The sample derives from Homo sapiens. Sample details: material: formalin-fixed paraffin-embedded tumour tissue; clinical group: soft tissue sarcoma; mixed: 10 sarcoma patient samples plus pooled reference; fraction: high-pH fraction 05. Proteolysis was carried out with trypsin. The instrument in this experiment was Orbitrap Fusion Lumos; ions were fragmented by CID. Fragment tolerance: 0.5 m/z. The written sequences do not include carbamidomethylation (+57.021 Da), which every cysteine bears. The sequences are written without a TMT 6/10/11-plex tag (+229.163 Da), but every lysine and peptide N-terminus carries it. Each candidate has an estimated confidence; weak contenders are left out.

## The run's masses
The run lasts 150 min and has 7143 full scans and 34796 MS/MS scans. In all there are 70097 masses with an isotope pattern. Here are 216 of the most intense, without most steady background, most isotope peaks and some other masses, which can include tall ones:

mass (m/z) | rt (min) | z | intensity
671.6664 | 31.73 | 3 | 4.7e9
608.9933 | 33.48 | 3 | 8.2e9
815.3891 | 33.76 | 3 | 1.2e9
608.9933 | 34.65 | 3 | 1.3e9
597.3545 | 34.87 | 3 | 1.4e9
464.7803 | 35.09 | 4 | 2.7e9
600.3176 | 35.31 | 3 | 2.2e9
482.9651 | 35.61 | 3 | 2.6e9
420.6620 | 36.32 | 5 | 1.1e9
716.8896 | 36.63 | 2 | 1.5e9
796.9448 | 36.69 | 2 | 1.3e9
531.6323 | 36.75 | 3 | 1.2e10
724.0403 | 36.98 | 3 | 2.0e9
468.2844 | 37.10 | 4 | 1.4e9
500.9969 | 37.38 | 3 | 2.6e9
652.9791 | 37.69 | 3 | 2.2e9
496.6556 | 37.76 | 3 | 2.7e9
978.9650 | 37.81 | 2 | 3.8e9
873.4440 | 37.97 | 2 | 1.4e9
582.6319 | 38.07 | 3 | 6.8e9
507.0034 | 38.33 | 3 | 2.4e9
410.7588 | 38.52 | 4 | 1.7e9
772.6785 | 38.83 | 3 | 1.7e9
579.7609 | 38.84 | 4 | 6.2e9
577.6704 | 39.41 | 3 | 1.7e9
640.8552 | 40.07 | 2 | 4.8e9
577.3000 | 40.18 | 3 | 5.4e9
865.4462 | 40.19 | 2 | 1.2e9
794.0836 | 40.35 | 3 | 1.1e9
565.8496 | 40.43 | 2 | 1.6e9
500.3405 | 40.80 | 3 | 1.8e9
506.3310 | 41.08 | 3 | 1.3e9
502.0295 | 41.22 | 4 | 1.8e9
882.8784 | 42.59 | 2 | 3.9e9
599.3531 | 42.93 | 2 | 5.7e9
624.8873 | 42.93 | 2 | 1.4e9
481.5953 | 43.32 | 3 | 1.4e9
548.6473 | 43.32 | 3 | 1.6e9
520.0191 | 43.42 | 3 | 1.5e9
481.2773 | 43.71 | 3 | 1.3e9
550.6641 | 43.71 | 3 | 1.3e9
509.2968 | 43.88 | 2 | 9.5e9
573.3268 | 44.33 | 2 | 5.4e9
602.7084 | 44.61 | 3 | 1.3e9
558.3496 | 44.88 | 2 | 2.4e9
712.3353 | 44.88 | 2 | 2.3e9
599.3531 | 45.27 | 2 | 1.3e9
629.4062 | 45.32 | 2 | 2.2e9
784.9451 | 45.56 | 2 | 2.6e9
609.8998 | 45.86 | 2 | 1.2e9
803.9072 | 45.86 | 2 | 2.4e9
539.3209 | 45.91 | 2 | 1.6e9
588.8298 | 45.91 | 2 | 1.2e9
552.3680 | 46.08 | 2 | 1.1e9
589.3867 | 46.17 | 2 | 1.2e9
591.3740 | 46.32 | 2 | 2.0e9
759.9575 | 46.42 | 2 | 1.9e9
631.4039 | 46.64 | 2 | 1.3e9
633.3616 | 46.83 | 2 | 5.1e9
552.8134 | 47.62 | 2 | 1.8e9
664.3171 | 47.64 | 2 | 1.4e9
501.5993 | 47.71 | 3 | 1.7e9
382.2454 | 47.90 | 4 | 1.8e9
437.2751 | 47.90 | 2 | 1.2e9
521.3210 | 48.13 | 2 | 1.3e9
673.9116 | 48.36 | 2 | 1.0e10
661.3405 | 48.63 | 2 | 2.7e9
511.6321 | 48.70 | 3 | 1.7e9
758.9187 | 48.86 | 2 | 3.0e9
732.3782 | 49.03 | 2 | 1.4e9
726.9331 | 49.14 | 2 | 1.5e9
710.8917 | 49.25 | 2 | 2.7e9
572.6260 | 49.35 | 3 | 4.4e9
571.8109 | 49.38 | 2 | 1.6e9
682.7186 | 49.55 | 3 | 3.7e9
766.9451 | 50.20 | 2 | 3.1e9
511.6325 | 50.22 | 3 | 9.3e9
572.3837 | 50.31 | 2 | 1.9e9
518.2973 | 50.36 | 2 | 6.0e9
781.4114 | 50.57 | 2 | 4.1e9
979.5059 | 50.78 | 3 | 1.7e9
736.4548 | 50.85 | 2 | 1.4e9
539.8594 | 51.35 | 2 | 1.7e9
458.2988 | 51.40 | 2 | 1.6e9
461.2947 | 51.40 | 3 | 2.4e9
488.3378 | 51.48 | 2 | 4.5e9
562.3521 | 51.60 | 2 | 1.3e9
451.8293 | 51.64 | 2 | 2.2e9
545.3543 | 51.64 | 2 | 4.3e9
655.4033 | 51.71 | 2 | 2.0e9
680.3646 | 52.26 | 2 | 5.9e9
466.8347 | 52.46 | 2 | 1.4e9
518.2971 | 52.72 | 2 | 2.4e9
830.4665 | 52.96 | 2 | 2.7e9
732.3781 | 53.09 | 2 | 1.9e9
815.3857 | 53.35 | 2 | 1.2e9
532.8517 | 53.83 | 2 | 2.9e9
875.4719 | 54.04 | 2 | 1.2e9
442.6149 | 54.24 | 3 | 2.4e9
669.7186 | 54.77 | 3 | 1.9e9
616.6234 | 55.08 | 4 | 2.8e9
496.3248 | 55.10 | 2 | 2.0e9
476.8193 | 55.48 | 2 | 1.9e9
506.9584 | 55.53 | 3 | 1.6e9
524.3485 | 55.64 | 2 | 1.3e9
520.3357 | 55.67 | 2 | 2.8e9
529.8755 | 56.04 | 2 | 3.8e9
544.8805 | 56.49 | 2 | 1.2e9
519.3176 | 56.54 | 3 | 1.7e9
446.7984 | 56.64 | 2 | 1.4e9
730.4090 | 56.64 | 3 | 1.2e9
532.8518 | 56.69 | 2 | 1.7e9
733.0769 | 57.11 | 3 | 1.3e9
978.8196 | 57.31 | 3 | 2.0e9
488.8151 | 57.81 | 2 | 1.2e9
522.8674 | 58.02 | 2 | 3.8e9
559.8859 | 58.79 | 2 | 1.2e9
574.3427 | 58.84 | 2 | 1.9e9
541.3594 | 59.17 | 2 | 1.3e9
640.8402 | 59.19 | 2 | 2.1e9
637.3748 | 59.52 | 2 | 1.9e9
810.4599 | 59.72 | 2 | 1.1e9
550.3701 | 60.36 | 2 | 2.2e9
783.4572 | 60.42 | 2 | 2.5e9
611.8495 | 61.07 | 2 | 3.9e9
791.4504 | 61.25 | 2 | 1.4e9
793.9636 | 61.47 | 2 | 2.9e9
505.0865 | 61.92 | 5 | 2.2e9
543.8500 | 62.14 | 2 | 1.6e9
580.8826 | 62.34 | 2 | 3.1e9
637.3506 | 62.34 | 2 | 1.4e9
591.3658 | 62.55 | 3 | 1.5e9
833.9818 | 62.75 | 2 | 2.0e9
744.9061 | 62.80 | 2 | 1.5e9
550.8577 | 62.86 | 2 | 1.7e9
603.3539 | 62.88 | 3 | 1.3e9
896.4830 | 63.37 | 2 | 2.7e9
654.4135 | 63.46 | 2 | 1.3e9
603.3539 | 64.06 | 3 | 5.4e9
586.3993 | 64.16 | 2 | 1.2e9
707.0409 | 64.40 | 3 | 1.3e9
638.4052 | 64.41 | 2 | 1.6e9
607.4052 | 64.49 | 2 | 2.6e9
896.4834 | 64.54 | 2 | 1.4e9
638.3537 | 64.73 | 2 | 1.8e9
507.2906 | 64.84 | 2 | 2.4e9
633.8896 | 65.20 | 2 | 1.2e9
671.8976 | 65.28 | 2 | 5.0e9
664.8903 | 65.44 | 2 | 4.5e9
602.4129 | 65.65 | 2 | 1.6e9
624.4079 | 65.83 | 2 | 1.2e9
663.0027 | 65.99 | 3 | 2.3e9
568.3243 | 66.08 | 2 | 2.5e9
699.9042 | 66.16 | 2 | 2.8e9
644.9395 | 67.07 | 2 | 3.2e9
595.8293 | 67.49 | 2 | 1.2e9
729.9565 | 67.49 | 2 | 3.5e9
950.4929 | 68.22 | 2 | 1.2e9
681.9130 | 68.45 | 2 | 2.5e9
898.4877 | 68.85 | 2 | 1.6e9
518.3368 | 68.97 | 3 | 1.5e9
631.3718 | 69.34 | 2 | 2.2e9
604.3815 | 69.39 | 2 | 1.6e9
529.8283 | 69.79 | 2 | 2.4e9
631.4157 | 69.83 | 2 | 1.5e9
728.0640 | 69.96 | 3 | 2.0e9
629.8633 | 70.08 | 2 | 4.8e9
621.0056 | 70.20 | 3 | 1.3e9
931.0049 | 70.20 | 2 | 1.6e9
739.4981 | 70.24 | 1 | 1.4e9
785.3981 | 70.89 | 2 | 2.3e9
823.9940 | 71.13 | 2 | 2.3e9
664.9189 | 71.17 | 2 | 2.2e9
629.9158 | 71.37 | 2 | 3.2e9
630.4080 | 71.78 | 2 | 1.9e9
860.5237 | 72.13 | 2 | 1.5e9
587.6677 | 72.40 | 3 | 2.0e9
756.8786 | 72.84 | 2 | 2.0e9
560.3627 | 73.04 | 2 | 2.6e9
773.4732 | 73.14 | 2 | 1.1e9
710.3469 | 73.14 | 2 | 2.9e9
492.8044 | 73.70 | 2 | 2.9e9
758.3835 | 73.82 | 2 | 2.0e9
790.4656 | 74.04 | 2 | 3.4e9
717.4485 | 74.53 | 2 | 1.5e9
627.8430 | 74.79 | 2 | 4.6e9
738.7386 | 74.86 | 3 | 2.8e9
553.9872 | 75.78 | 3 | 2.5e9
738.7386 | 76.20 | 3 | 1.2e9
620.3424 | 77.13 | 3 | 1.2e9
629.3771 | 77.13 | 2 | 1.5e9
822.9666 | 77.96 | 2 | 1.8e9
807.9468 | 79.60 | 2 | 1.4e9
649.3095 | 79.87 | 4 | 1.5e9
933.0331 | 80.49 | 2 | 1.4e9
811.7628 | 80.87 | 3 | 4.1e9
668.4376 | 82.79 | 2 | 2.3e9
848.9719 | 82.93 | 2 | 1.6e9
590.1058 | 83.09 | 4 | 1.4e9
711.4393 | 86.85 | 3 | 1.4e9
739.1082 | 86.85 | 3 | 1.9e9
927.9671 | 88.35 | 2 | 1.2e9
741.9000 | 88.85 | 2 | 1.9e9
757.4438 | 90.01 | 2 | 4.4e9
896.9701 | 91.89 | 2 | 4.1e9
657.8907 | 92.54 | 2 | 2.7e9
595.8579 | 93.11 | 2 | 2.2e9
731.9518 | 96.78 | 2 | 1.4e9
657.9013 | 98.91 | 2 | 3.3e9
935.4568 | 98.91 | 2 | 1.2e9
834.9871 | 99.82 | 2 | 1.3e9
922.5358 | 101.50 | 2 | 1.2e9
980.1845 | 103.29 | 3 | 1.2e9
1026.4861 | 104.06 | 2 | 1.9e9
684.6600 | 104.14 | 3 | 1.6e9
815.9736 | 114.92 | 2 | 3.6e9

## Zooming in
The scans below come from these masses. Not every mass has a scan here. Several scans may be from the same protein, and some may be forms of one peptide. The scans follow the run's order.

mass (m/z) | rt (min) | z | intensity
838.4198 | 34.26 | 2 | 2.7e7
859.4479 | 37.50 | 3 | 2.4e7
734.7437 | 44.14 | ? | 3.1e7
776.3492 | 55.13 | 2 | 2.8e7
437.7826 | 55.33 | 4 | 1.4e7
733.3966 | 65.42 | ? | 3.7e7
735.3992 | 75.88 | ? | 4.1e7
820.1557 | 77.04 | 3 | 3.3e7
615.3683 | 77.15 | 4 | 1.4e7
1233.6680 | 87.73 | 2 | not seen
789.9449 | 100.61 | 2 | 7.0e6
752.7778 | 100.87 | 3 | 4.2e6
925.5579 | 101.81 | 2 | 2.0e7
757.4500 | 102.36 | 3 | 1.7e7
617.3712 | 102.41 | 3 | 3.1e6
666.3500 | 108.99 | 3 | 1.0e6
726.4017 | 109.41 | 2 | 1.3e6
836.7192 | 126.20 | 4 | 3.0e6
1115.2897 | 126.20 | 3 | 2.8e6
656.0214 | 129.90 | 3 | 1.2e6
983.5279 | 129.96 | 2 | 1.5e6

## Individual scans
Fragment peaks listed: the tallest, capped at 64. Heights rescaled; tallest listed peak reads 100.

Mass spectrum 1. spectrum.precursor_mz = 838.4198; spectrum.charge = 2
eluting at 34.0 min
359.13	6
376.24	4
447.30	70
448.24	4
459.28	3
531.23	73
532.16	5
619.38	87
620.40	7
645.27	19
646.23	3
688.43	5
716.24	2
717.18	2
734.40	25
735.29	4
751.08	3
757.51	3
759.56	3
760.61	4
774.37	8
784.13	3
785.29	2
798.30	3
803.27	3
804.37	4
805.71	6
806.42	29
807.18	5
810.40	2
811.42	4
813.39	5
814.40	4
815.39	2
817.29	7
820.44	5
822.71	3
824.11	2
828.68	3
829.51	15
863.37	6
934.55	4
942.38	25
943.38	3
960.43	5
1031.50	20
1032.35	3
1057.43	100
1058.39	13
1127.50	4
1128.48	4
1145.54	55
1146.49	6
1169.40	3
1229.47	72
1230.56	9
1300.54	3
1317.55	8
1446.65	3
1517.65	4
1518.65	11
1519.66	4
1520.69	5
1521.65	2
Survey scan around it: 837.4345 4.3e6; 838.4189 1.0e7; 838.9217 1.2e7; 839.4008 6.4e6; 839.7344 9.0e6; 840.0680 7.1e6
Best match: EGN(+0.98)NPAEN(+0.98)GDAK (prob. 0.90); alternatively EGNN(+0.98)PAEN(+0.98)GDAK (prob. 0.05)
Positional isomers that this scan does not fully resolve.
Fragment ions (top candidate): b1 (359.13); y1 (376.24); y2 (447.30); y2 iso1 (448.24); b3 (531.23); b3 iso1 (532.16); y4 (619.38); y4 iso1 (620.40); b4 (645.27); b4 iso1 (646.23); y5 (734.40); y5 iso1 (735.29); b6 (813.39); prec-H2O 2+ (829.51); y6 (863.37); y7 (934.55); b7 (942.38); b7 iso1 (943.38); y8 (1031.50); y8 iso1 (1032.35); b8 (1057.43); b8 iso1 (1058.39); y9-H2O (1127.50); y9 (1145.54); y9 iso1 (1146.49); b10 (1229.47); b10 iso1 (1230.56); y11 (1317.55)

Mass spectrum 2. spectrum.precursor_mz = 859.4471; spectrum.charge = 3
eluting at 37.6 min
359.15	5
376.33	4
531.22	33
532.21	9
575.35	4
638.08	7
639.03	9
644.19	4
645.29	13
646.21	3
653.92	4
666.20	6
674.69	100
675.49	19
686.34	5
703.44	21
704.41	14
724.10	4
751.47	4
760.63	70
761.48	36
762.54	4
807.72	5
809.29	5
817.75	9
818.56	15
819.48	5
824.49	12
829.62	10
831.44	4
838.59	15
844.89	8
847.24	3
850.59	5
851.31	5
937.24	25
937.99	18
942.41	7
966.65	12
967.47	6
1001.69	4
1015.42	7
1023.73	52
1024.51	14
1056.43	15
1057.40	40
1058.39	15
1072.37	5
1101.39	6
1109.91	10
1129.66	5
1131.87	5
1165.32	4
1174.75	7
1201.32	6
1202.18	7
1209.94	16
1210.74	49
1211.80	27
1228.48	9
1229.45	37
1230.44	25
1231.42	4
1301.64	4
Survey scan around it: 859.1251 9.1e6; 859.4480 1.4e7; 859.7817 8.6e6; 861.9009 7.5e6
Against scan 1, the neutral mass is about 900.49 Da heavier. The peaks in common include that scan's b1, b3, b4, b7, b8, b10 and y1.
Best match: EGN(+0.98)NPAEN(+0.98)GDAKTDQAQK (prob. 0.90); alternatively EGNN(+0.98)PAEN(+0.98)GDAKTDQAQK (prob. 0.05)
Positional isomers that this scan does not fully resolve.
Fragment ions (top candidate): b1 (359.15); y1 (376.33); b3 (531.22); b3 iso1 (532.21); y3 (575.35); b4 (645.29); b4 iso1 (646.21); y8 2+ (674.69); y4-NH3 (686.34); y4 (703.44); y10-H2O 2+ (751.47); y10 2+ (760.63); y11 2+ (817.75); b12 2+ (829.62); b14 2+ (937.24); b7 (942.41); y14 2+ (966.65); b15 2+ (1001.69); y15 2+ (1023.73); b8 (1057.40); b8 iso1 (1058.39); y17 2+ (1109.91); b10 (1229.45); b10 iso1 (1230.44)

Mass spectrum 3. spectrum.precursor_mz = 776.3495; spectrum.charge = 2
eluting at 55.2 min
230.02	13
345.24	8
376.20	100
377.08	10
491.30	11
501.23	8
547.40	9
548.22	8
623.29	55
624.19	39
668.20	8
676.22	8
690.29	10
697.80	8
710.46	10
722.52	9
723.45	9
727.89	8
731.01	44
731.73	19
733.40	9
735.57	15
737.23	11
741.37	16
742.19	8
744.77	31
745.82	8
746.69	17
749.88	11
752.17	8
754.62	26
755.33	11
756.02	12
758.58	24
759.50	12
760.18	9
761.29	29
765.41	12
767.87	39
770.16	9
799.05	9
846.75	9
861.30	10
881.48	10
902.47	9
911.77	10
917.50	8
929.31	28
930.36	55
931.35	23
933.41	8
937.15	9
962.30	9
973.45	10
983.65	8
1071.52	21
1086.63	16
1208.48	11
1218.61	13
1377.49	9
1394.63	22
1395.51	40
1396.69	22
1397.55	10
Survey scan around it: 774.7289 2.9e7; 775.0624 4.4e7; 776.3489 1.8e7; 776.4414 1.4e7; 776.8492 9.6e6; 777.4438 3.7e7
Best match: DYDSTCVFCR (prob. 0.50); alternatively another sequence or form (prob. 0.50)
Fragment ions: b1 (345.24); b3 (623.29); b4 (710.46); y5 (741.37); y5 iso1 (742.19); y7 (929.31); b9 (1377.49)

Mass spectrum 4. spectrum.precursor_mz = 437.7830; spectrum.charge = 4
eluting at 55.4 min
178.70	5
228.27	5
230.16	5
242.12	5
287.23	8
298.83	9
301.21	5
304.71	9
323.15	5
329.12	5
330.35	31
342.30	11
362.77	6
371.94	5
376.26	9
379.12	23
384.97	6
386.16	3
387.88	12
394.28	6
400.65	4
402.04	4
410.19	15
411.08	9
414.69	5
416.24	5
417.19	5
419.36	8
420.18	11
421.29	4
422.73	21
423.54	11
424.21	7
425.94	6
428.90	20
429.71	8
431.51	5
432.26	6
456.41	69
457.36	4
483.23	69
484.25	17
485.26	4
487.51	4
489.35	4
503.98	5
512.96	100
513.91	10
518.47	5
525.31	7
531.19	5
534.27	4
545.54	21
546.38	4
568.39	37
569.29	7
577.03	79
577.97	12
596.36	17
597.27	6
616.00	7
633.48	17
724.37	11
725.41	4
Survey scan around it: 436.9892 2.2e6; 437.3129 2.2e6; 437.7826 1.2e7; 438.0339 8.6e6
Best match: GPVLQLHDLKR(+14.02) (prob. 0.50); alternatively GPVLQLHD(+14.02)LKR (prob. 0.40)
Positional isomers that this scan does not fully resolve.
Fragment ions (top candidate): b1 (287.23); y5 3+ (304.71); y3 2+ (330.35); y6 3+ (342.30); y4 2+ (387.88); b6-H2O 2+ (410.19); b6 2+ (419.36); y8 3+ (422.73); y5 2+ (456.41); b3 (483.23); b3 iso1 (484.25); y6 2+ (512.96); b8 2+ (545.54); y7 2+ (577.03); b4 (596.36); b4 iso1 (597.27); y8 2+ (633.48); b5 (724.37); b5 iso1 (725.41)

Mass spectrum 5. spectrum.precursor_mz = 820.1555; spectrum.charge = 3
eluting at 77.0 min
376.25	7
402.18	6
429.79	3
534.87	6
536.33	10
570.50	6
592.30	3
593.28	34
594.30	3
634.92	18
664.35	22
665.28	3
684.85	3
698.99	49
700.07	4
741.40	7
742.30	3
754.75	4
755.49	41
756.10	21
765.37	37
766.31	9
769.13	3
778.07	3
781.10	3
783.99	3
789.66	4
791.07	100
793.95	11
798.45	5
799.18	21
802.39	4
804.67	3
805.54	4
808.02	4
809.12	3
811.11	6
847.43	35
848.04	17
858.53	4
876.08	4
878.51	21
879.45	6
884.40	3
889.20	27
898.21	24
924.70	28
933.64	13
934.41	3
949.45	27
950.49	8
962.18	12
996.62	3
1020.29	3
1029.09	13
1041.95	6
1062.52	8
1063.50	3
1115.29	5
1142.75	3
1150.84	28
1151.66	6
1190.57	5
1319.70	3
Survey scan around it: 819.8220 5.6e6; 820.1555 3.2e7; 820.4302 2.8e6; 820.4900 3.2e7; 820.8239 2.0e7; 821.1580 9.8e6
Best match: GDVKPLAEQIAITAGCK (prob. 0.99)
Fragment ions: y1 (376.25); b2 (402.18); b4 2+ (429.79); b6 2+ (534.87); y2 (536.33); y3 (593.28); y3 iso1 (594.30); b8 2+ (634.92); y4 (664.35); y4 iso1 (665.28); b9 2+ (698.99); b10 2+ (755.49); y5 (765.37); y5 iso1 (766.31); b11 2+ (791.07); b12 2+ (847.43); b4 (858.53); y6 (878.51); y6 iso1 (879.45); b13-H2O 2+ (889.20); b13 2+ (898.21); b14-H2O 2+ (924.70); b14 2+ (933.64); y7 (949.45); y7 iso1 (950.49); b15 2+ (962.18); y15 2+ (1029.09); b16 2+ (1041.95); y8 (1062.52); y8 iso1 (1063.50); y9 (1190.57); y10 (1319.70)

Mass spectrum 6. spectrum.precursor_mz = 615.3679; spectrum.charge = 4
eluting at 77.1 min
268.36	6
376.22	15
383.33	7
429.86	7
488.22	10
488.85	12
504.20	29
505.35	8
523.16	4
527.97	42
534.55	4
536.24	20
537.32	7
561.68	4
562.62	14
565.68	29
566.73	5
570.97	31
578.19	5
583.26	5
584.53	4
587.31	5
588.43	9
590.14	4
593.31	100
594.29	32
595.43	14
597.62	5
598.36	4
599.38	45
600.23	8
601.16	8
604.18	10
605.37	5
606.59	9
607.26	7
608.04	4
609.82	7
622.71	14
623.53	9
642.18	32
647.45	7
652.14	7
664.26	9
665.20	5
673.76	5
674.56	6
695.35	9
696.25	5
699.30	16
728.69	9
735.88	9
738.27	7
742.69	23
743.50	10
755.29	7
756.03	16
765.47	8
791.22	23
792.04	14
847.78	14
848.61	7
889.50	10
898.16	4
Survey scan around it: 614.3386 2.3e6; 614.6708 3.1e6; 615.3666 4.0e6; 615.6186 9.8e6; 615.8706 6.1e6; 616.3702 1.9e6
The same neutral mass as scan 5, in a different charge state and at about the same time. Recurring here: scan 5's b11 2+, b12 2+, b13 2+, y1, y2, y3, y4 and y5.
Best match: GDVKPLAEQIAITAGCK (prob. 0.99)
Fragment ions: y1 (376.22); y2 (536.24); y2 iso1 (537.32); y3 (593.31); y3 iso1 (594.29); y4 (664.26); y4 iso1 (665.20); b9 2+ (699.30); y5 (765.47); b11 2+ (791.22); b12 2+ (847.78); b13 2+ (898.16)

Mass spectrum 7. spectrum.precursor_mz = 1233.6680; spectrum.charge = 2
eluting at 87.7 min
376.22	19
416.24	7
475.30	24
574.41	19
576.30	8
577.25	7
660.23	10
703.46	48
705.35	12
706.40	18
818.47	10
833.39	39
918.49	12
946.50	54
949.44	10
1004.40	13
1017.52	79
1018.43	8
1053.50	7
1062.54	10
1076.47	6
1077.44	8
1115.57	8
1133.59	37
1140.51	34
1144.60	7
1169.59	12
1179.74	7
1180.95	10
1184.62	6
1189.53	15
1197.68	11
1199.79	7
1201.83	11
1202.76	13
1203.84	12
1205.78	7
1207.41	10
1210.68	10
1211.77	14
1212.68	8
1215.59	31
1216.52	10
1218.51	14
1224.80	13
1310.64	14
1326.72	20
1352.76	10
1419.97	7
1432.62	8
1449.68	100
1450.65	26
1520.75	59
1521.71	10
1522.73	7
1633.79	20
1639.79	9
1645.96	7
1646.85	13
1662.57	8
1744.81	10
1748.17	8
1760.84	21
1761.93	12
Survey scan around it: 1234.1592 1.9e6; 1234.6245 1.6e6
Best match: FAQEQIAPLVSTMDENSK (prob. 0.99)
Fragment ions: y1 (376.22); b3 (576.30); b4 (705.35); y4 (706.40); b5 (833.39); a6 (918.49); b6 (946.50); b7 (1017.52); b7 iso1 (1018.43); y7 (1053.50); y8 (1140.51); a9 (1199.79); b9-NH3 (1210.68); prec-H2O 2+ (1224.80); b10 (1326.72); y10 (1352.76); y11-NH3 (1432.62); y11 (1449.68); y11 iso1 (1450.65); y12 (1520.75); y12 iso1 (1521.71); y13 (1633.79); b13 (1645.96); y14-NH3 (1744.81); b14 (1760.84); y14 (1761.93)

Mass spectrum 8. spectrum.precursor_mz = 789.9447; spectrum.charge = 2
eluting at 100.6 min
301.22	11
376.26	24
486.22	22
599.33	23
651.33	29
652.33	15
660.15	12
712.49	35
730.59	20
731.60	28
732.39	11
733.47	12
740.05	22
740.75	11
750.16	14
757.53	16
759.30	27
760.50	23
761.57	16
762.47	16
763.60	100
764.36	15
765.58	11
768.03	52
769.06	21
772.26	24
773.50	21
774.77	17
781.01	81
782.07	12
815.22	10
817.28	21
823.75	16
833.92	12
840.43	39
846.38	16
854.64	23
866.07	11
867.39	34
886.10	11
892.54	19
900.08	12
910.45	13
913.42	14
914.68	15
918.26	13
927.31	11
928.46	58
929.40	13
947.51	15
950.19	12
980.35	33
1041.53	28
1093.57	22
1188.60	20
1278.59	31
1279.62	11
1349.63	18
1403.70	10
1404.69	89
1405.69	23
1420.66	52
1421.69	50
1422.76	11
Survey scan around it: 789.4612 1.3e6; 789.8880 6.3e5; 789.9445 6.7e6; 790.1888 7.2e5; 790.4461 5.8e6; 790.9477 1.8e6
Best match: AGQLLSELFTN(+0.98)R (prob. 0.60); alternatively AGQLISELFTN(+0.98)R (prob. 0.40)
Mass alone cannot separate the I and L versions.
Fragment ions (top candidate): b1 (301.22); b3 (486.22); b4 (599.33); y5 (651.33); y5 iso1 (652.33); b5 (712.49); prec-H2O 2+ (781.01); y7 (867.39); b7-H2O (910.45); b7 (928.46); b7 iso1 (929.40); y8 (980.35); b8 (1041.53); y9 (1093.57); b9 (1188.60); y11 (1278.59); y11 iso1 (1279.62); b11 (1404.69); b11 iso1 (1405.69)

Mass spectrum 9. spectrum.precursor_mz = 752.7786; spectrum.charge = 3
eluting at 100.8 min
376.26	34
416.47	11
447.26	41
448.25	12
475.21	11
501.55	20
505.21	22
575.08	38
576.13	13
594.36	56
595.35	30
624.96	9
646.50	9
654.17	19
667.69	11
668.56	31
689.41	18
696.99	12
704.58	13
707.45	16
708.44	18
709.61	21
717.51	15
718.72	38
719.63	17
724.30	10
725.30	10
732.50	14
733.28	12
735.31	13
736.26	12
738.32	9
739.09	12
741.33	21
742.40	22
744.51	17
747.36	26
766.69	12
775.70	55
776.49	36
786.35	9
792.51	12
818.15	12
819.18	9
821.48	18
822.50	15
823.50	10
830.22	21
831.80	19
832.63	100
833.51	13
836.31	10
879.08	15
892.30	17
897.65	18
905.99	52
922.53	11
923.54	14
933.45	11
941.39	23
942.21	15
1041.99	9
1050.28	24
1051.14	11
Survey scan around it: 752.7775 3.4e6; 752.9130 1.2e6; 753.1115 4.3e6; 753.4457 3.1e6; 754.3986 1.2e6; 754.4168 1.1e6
Best match: DKEVAFWTNLFAK (prob. 0.99)
Fragment ions: y1 (376.26); b3 2+ (416.47); y2 (447.26); y2 iso1 (448.25); b5 2+ (501.55); b6 2+ (575.08); y3 (594.36); y4-H2O (689.41); y4 (707.45); b8 2+ (718.72); b9 2+ (775.70); y5 (821.48); b11 2+ (905.99); y6 (922.53)

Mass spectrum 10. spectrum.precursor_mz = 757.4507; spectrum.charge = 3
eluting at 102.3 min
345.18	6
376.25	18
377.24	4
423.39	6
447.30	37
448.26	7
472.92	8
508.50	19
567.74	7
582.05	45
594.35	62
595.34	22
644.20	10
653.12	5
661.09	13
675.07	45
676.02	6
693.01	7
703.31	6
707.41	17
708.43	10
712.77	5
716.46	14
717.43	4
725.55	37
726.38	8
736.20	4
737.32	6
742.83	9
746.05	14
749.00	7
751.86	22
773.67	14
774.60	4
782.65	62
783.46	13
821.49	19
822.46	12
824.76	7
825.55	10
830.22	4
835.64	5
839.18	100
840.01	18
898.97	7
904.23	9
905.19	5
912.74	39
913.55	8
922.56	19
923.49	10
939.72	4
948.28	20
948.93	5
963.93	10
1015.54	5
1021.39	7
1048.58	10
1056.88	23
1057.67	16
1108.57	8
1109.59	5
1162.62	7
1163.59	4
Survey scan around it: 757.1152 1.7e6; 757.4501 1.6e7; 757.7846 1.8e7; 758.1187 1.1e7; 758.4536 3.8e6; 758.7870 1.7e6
Best match: none found

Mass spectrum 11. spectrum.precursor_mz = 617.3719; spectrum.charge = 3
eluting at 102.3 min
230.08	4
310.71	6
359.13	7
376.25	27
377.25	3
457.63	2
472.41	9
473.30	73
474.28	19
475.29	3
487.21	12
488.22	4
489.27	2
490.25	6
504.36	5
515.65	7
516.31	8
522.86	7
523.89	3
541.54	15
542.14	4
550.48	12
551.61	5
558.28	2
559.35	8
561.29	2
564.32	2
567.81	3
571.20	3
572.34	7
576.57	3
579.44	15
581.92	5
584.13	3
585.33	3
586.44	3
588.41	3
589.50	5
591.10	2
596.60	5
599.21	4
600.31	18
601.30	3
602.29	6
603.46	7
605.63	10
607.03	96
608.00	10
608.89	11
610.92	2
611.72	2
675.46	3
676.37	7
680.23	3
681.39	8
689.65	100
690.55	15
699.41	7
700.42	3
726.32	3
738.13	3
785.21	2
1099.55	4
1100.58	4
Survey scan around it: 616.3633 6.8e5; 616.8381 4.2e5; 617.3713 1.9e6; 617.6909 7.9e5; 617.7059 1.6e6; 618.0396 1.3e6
Best match: ELVQPFSSLFPK (prob. 0.99)
Fragment ions: y3 2+ (310.71); b1 (359.13); y1 (376.25); y1 iso1 (377.25); b6 2+ or b2 (472.41); y2 (473.30); y2 iso1 (474.28); b8-H2O 2+ (550.48); b8 2+ (559.35); b9-H2O 2+ (607.03); b10 2+ (689.65); b4 (699.41); b4 iso1 (700.42); b8-H2O (1099.55)

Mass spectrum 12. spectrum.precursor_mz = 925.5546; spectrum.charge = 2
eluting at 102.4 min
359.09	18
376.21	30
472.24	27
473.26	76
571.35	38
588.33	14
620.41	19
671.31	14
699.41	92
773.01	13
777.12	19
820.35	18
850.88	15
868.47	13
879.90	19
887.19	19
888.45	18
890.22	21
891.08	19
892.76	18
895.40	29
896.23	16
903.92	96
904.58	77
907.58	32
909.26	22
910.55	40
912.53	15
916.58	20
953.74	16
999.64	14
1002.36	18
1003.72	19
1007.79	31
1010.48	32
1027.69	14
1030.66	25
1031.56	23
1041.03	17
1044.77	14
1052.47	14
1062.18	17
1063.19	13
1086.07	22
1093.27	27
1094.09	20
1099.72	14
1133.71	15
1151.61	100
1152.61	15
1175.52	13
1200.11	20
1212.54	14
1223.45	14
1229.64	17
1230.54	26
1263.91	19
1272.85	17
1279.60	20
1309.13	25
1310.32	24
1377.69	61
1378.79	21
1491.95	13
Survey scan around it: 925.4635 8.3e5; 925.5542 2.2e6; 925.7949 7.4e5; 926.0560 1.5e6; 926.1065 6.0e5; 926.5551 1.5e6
The same neutral mass as scan 11, at another charge and at about the same time. Recurring here: that scan's b1, b4, y1 and y2.
Best match: ELVQPFSSLFPK (prob. 0.99)
Fragment ions: b1 (359.09); y1 (376.21); b2 (472.24); y2 (473.26); b3 (571.35); y3 (620.41); a4 (671.31); b4 (699.41); y5 (820.35); y6 (907.58); prec-H2O 2+ (916.58); b7 (1030.66); y8 (1151.61); y8 iso1 (1152.61); b9-H2O (1212.54); b9 (1230.54); y9 (1279.60); b10 (1377.69); y11 (1491.95)

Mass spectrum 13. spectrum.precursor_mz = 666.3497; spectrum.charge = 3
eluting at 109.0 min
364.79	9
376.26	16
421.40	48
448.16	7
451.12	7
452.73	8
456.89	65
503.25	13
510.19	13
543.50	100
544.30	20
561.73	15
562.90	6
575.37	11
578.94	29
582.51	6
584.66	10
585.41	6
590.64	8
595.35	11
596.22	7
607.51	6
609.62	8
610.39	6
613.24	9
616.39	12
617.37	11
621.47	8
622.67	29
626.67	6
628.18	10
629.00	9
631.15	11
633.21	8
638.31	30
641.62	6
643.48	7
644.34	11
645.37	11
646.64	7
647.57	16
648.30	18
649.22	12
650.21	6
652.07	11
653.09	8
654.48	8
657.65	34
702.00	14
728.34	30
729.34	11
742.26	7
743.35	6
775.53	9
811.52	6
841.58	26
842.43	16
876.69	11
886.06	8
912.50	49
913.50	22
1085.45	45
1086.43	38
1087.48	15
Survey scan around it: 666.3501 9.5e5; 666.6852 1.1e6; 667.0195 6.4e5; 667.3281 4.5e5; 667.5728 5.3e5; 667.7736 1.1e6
Best match: AQELGLAPDMFFCLR (prob. 0.90)
Fragment ions: b6 2+ (421.40); y3 (448.16); b7 2+ (456.89); y8 2+ (543.50); y9 2+ (578.94); y4 (595.35); b10 2+ (628.18); b11 2+ (702.00); b5 (728.34); b5 iso1 (729.34); y5 (742.26); b12 2+ (775.53); b6 (841.58); b6 iso1 (842.43); b7 (912.50); b7 iso1 (913.50); y8 (1085.45); y8 iso1 (1086.43)

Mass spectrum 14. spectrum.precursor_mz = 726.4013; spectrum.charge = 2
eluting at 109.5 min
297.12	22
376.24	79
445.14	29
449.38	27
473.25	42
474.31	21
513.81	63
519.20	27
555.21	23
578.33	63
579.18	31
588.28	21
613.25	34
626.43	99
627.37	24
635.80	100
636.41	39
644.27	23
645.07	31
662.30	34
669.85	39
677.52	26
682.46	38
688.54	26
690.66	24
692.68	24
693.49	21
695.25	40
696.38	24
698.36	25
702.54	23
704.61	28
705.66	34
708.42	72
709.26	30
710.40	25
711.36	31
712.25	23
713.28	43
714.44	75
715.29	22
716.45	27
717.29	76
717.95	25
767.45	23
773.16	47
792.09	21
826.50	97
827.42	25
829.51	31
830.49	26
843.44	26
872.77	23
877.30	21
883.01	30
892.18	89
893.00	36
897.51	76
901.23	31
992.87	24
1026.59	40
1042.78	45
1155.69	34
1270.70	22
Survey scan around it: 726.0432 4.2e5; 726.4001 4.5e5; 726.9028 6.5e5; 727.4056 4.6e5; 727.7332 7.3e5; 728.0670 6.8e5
Best match: AVLLSLAEEDY (prob. 0.99)
Fragment ions: y2 (297.12); y4 (555.21); b4 (626.43); b4 iso1 (627.37); b5 (713.28); prec-H2O 2+ (717.29); b6 or y7 (826.50); b7 (897.51); b8 (1026.59); b9 (1155.69); b10 (1270.70)

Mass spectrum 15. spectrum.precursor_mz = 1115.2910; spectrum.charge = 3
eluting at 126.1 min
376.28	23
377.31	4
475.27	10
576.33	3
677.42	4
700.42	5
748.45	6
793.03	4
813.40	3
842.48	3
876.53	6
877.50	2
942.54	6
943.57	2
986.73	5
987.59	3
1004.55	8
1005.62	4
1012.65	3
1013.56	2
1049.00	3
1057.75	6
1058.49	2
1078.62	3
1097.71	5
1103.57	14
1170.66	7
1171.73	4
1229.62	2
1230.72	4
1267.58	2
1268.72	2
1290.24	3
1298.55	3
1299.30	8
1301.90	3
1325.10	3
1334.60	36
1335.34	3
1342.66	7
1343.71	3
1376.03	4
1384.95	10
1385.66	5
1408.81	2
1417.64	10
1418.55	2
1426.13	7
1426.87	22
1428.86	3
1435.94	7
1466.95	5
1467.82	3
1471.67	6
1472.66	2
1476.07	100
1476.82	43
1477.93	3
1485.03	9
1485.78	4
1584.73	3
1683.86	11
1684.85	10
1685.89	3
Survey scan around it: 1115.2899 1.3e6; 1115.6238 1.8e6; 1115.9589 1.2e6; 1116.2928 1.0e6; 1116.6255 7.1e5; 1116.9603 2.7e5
Best match: DELILEGN(+0.98)DIELVSNSAALIQQATTVK (prob. 0.90)
Fragment ions: y1 (376.28); y1 iso1 (377.31); y2 (475.27); y3 (576.33); y4 (677.42); b4 (700.42); y5 (748.45); b5 (813.40); b13 2+ (842.48); y6 (876.53); y6 iso1 (877.50); b6 (942.54); b6 iso1 (943.57); y7 (1004.55); y7 iso1 (1005.62); b20 2+ (1170.66); b9 (1229.62); y9 (1230.72); y10 (1301.90); b23 2+ (1334.60); b10 (1342.66); b10 iso1 (1343.71); b24 2+ (1384.95); y25-H2O 2+ or b25-NH3 2+ (1426.87); y25 2+ (1435.94); b11 (1471.67); b11 iso1 (1472.66); b26-H2O 2+ (1476.07); b26 2+ (1485.03); b12 (1584.73); b13 (1683.86); b13 iso1 (1684.85)

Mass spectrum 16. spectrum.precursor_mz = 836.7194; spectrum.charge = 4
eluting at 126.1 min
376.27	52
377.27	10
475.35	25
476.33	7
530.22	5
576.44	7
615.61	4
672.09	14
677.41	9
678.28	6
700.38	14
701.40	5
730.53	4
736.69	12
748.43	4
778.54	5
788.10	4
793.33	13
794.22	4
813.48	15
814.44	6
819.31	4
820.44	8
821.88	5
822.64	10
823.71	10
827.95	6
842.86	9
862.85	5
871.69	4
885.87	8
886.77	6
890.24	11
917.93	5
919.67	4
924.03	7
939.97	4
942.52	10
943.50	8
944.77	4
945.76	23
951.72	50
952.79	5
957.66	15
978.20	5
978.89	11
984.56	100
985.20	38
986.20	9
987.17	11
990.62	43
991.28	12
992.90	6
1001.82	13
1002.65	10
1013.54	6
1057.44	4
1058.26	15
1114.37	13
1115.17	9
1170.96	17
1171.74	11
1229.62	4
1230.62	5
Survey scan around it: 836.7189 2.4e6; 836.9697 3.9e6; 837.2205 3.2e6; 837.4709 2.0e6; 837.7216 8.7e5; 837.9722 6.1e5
Same neutral mass as scan 15, in a different charge state and at about the same time. Shared peaks include scan 15's b13 2+, b20 2+, y1, y2, y3, y4, y5 and y9.
Best match: DELILEGN(+0.98)DIELVSNSAALIQQATTVK (prob. 0.90)
Fragment ions: y1 (376.27); y1 iso1 (377.27); y2 (475.35); y2 iso1 (476.33); y3 (576.44); b10 2+ (672.09); y4 (677.41); b4 (700.38); b4 iso1 (701.40); y5 (748.43); b5 (813.48); b5 iso1 (814.44); b13 2+ (842.86); b14 2+ (885.87); b6 (942.52); y17 2+ (1001.82); b18 2+ (1057.44); y18 2+ (1058.26); b19 2+ or b8 (1114.37); b20 2+ (1170.96); b9 (1229.62); y9 (1230.62)

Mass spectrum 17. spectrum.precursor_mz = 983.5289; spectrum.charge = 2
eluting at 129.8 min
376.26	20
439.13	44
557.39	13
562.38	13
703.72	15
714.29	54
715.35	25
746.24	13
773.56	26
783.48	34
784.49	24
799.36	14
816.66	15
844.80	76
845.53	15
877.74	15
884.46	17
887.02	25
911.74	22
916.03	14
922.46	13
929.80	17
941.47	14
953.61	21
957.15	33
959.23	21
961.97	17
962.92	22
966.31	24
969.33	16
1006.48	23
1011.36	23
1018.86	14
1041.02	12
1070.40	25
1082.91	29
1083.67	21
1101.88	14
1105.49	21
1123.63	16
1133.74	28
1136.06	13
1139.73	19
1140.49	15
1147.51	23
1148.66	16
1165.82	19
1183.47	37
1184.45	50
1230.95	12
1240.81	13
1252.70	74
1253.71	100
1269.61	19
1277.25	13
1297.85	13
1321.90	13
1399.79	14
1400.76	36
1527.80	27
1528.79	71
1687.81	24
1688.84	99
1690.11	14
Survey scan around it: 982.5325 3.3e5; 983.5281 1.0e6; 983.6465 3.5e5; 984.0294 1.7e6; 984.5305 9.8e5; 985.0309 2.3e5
Best match: LDVLINNAGIFQCPY (prob. 0.99)
Fragment ions: y3 (439.13); b3 (557.39); y5 (714.29); y5 iso1 (715.35); b5 (783.48); y7 (884.46); b9 (1139.73); y10 (1183.47); b10 (1252.70); b11 (1399.79); b12 (1527.80); b13 (1687.81)

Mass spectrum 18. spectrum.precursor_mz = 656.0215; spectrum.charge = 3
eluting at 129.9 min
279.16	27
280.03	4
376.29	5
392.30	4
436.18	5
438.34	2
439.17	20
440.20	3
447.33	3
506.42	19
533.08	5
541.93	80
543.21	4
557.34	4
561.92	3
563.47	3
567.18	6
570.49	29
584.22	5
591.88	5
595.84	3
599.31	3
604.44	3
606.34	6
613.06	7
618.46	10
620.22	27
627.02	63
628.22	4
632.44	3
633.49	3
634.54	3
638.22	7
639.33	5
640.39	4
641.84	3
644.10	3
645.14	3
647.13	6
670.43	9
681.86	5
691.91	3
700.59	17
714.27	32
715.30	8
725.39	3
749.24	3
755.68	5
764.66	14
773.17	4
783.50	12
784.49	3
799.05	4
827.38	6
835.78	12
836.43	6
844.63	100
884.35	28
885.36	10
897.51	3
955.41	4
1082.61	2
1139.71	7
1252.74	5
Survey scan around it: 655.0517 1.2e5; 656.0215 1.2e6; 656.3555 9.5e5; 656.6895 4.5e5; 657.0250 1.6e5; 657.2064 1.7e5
Same neutral mass as scan 17, in a different charge state and at about the same time. Shared peaks include scan 17's b3, b5, b9, b10, y3, y5 and y7.
Best match: LDVLINNAGIFQCPY (prob. 0.99)
Fragment ions: y2 (279.16); y3 (439.17); b7 2+ (506.42); b8 2+ (541.93); b3 (557.34); y4 (567.18); b9 2+ (570.49); b10 2+ (627.02); b4 (670.43); b11 2+ (700.59); y5 (714.27); y5 iso1 (715.30); b12 2+ (764.66); b5 (783.50); b5 iso1 (784.49); y6 (827.38); b13 2+ (844.63); y7 (884.35); y7 iso1 (885.36); b6 (897.51); y8 (955.41); b8 (1082.61); b9 (1139.71); b10 (1252.74)

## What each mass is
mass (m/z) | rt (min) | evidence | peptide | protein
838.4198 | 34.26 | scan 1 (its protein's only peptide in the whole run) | EGN(+0.98)NPAEN(+0.98)GDAK (site uncertain) | HMGN2 (rests on one peptide)
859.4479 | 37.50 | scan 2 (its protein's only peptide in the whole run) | EGN(+0.98)NPAEN(+0.98)GDAKTDQAQK (site uncertain) | HMGN2 (rests on one peptide)
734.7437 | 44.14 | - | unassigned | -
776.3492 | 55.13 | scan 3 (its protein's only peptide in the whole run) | DYDSTCVFCR (only a guess) | HINT3, if the peptide is right (rests on one peptide)
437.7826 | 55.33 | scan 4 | GPVLQLHDLKR(+14.02) (site uncertain) | MCAM
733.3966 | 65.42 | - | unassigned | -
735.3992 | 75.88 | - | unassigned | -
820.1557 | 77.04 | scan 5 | GDVKPLAEQIAITAGCK | CES1
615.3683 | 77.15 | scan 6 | GDVKPLAEQIAITAGCK | CES1
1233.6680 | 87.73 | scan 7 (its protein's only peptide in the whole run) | FAQEQIAPLVSTMDENSK | ACADSB (rests on one peptide)
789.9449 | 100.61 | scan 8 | AGQLLSELFTN(+0.98)R (I or L uncertain) | CES1 (or a close relative)
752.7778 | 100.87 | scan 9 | DKEVAFWTNLFAK | CES1
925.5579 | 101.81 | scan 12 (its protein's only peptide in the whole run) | ELVQPFSSLFPK | DPP9 (rests on one peptide)
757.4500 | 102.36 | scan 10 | unassigned | -
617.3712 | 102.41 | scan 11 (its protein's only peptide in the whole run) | ELVQPFSSLFPK | DPP9 (rests on one peptide)
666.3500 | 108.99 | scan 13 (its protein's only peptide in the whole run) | AQELGLAPDMFFCLR | GPT (rests on one peptide)
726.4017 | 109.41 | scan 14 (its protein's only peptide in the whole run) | AVLLSLAEEDY | PHKG1 (rests on one peptide)
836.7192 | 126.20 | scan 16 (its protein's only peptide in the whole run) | DELILEGN(+0.98)DIELVSNSAALIQQATTVK | RPL9 (rests on one peptide)
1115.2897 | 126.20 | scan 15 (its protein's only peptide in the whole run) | DELILEGN(+0.98)DIELVSNSAALIQQATTVK | RPL9 (rests on one peptide)
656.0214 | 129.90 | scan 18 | LDVLINNAGIFQCPY | RDH14
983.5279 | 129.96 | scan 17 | LDVLINNAGIFQCPY | RDH14

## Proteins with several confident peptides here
- Scans 1 and 2: 2 peptides of Non-histone chromosomal protein HMG-17 (HMGN2, P05204). These scans cover residues 65-82 of its 90 residues.
- Scans 5, 6, 8 and 9: 3 peptides of Liver carboxylesterase 1 (CES1, P23141). These scans cover residues 93-104, 259-275 and 541-553 of its 567 residues. 1 of the peptides could also come from a close relative.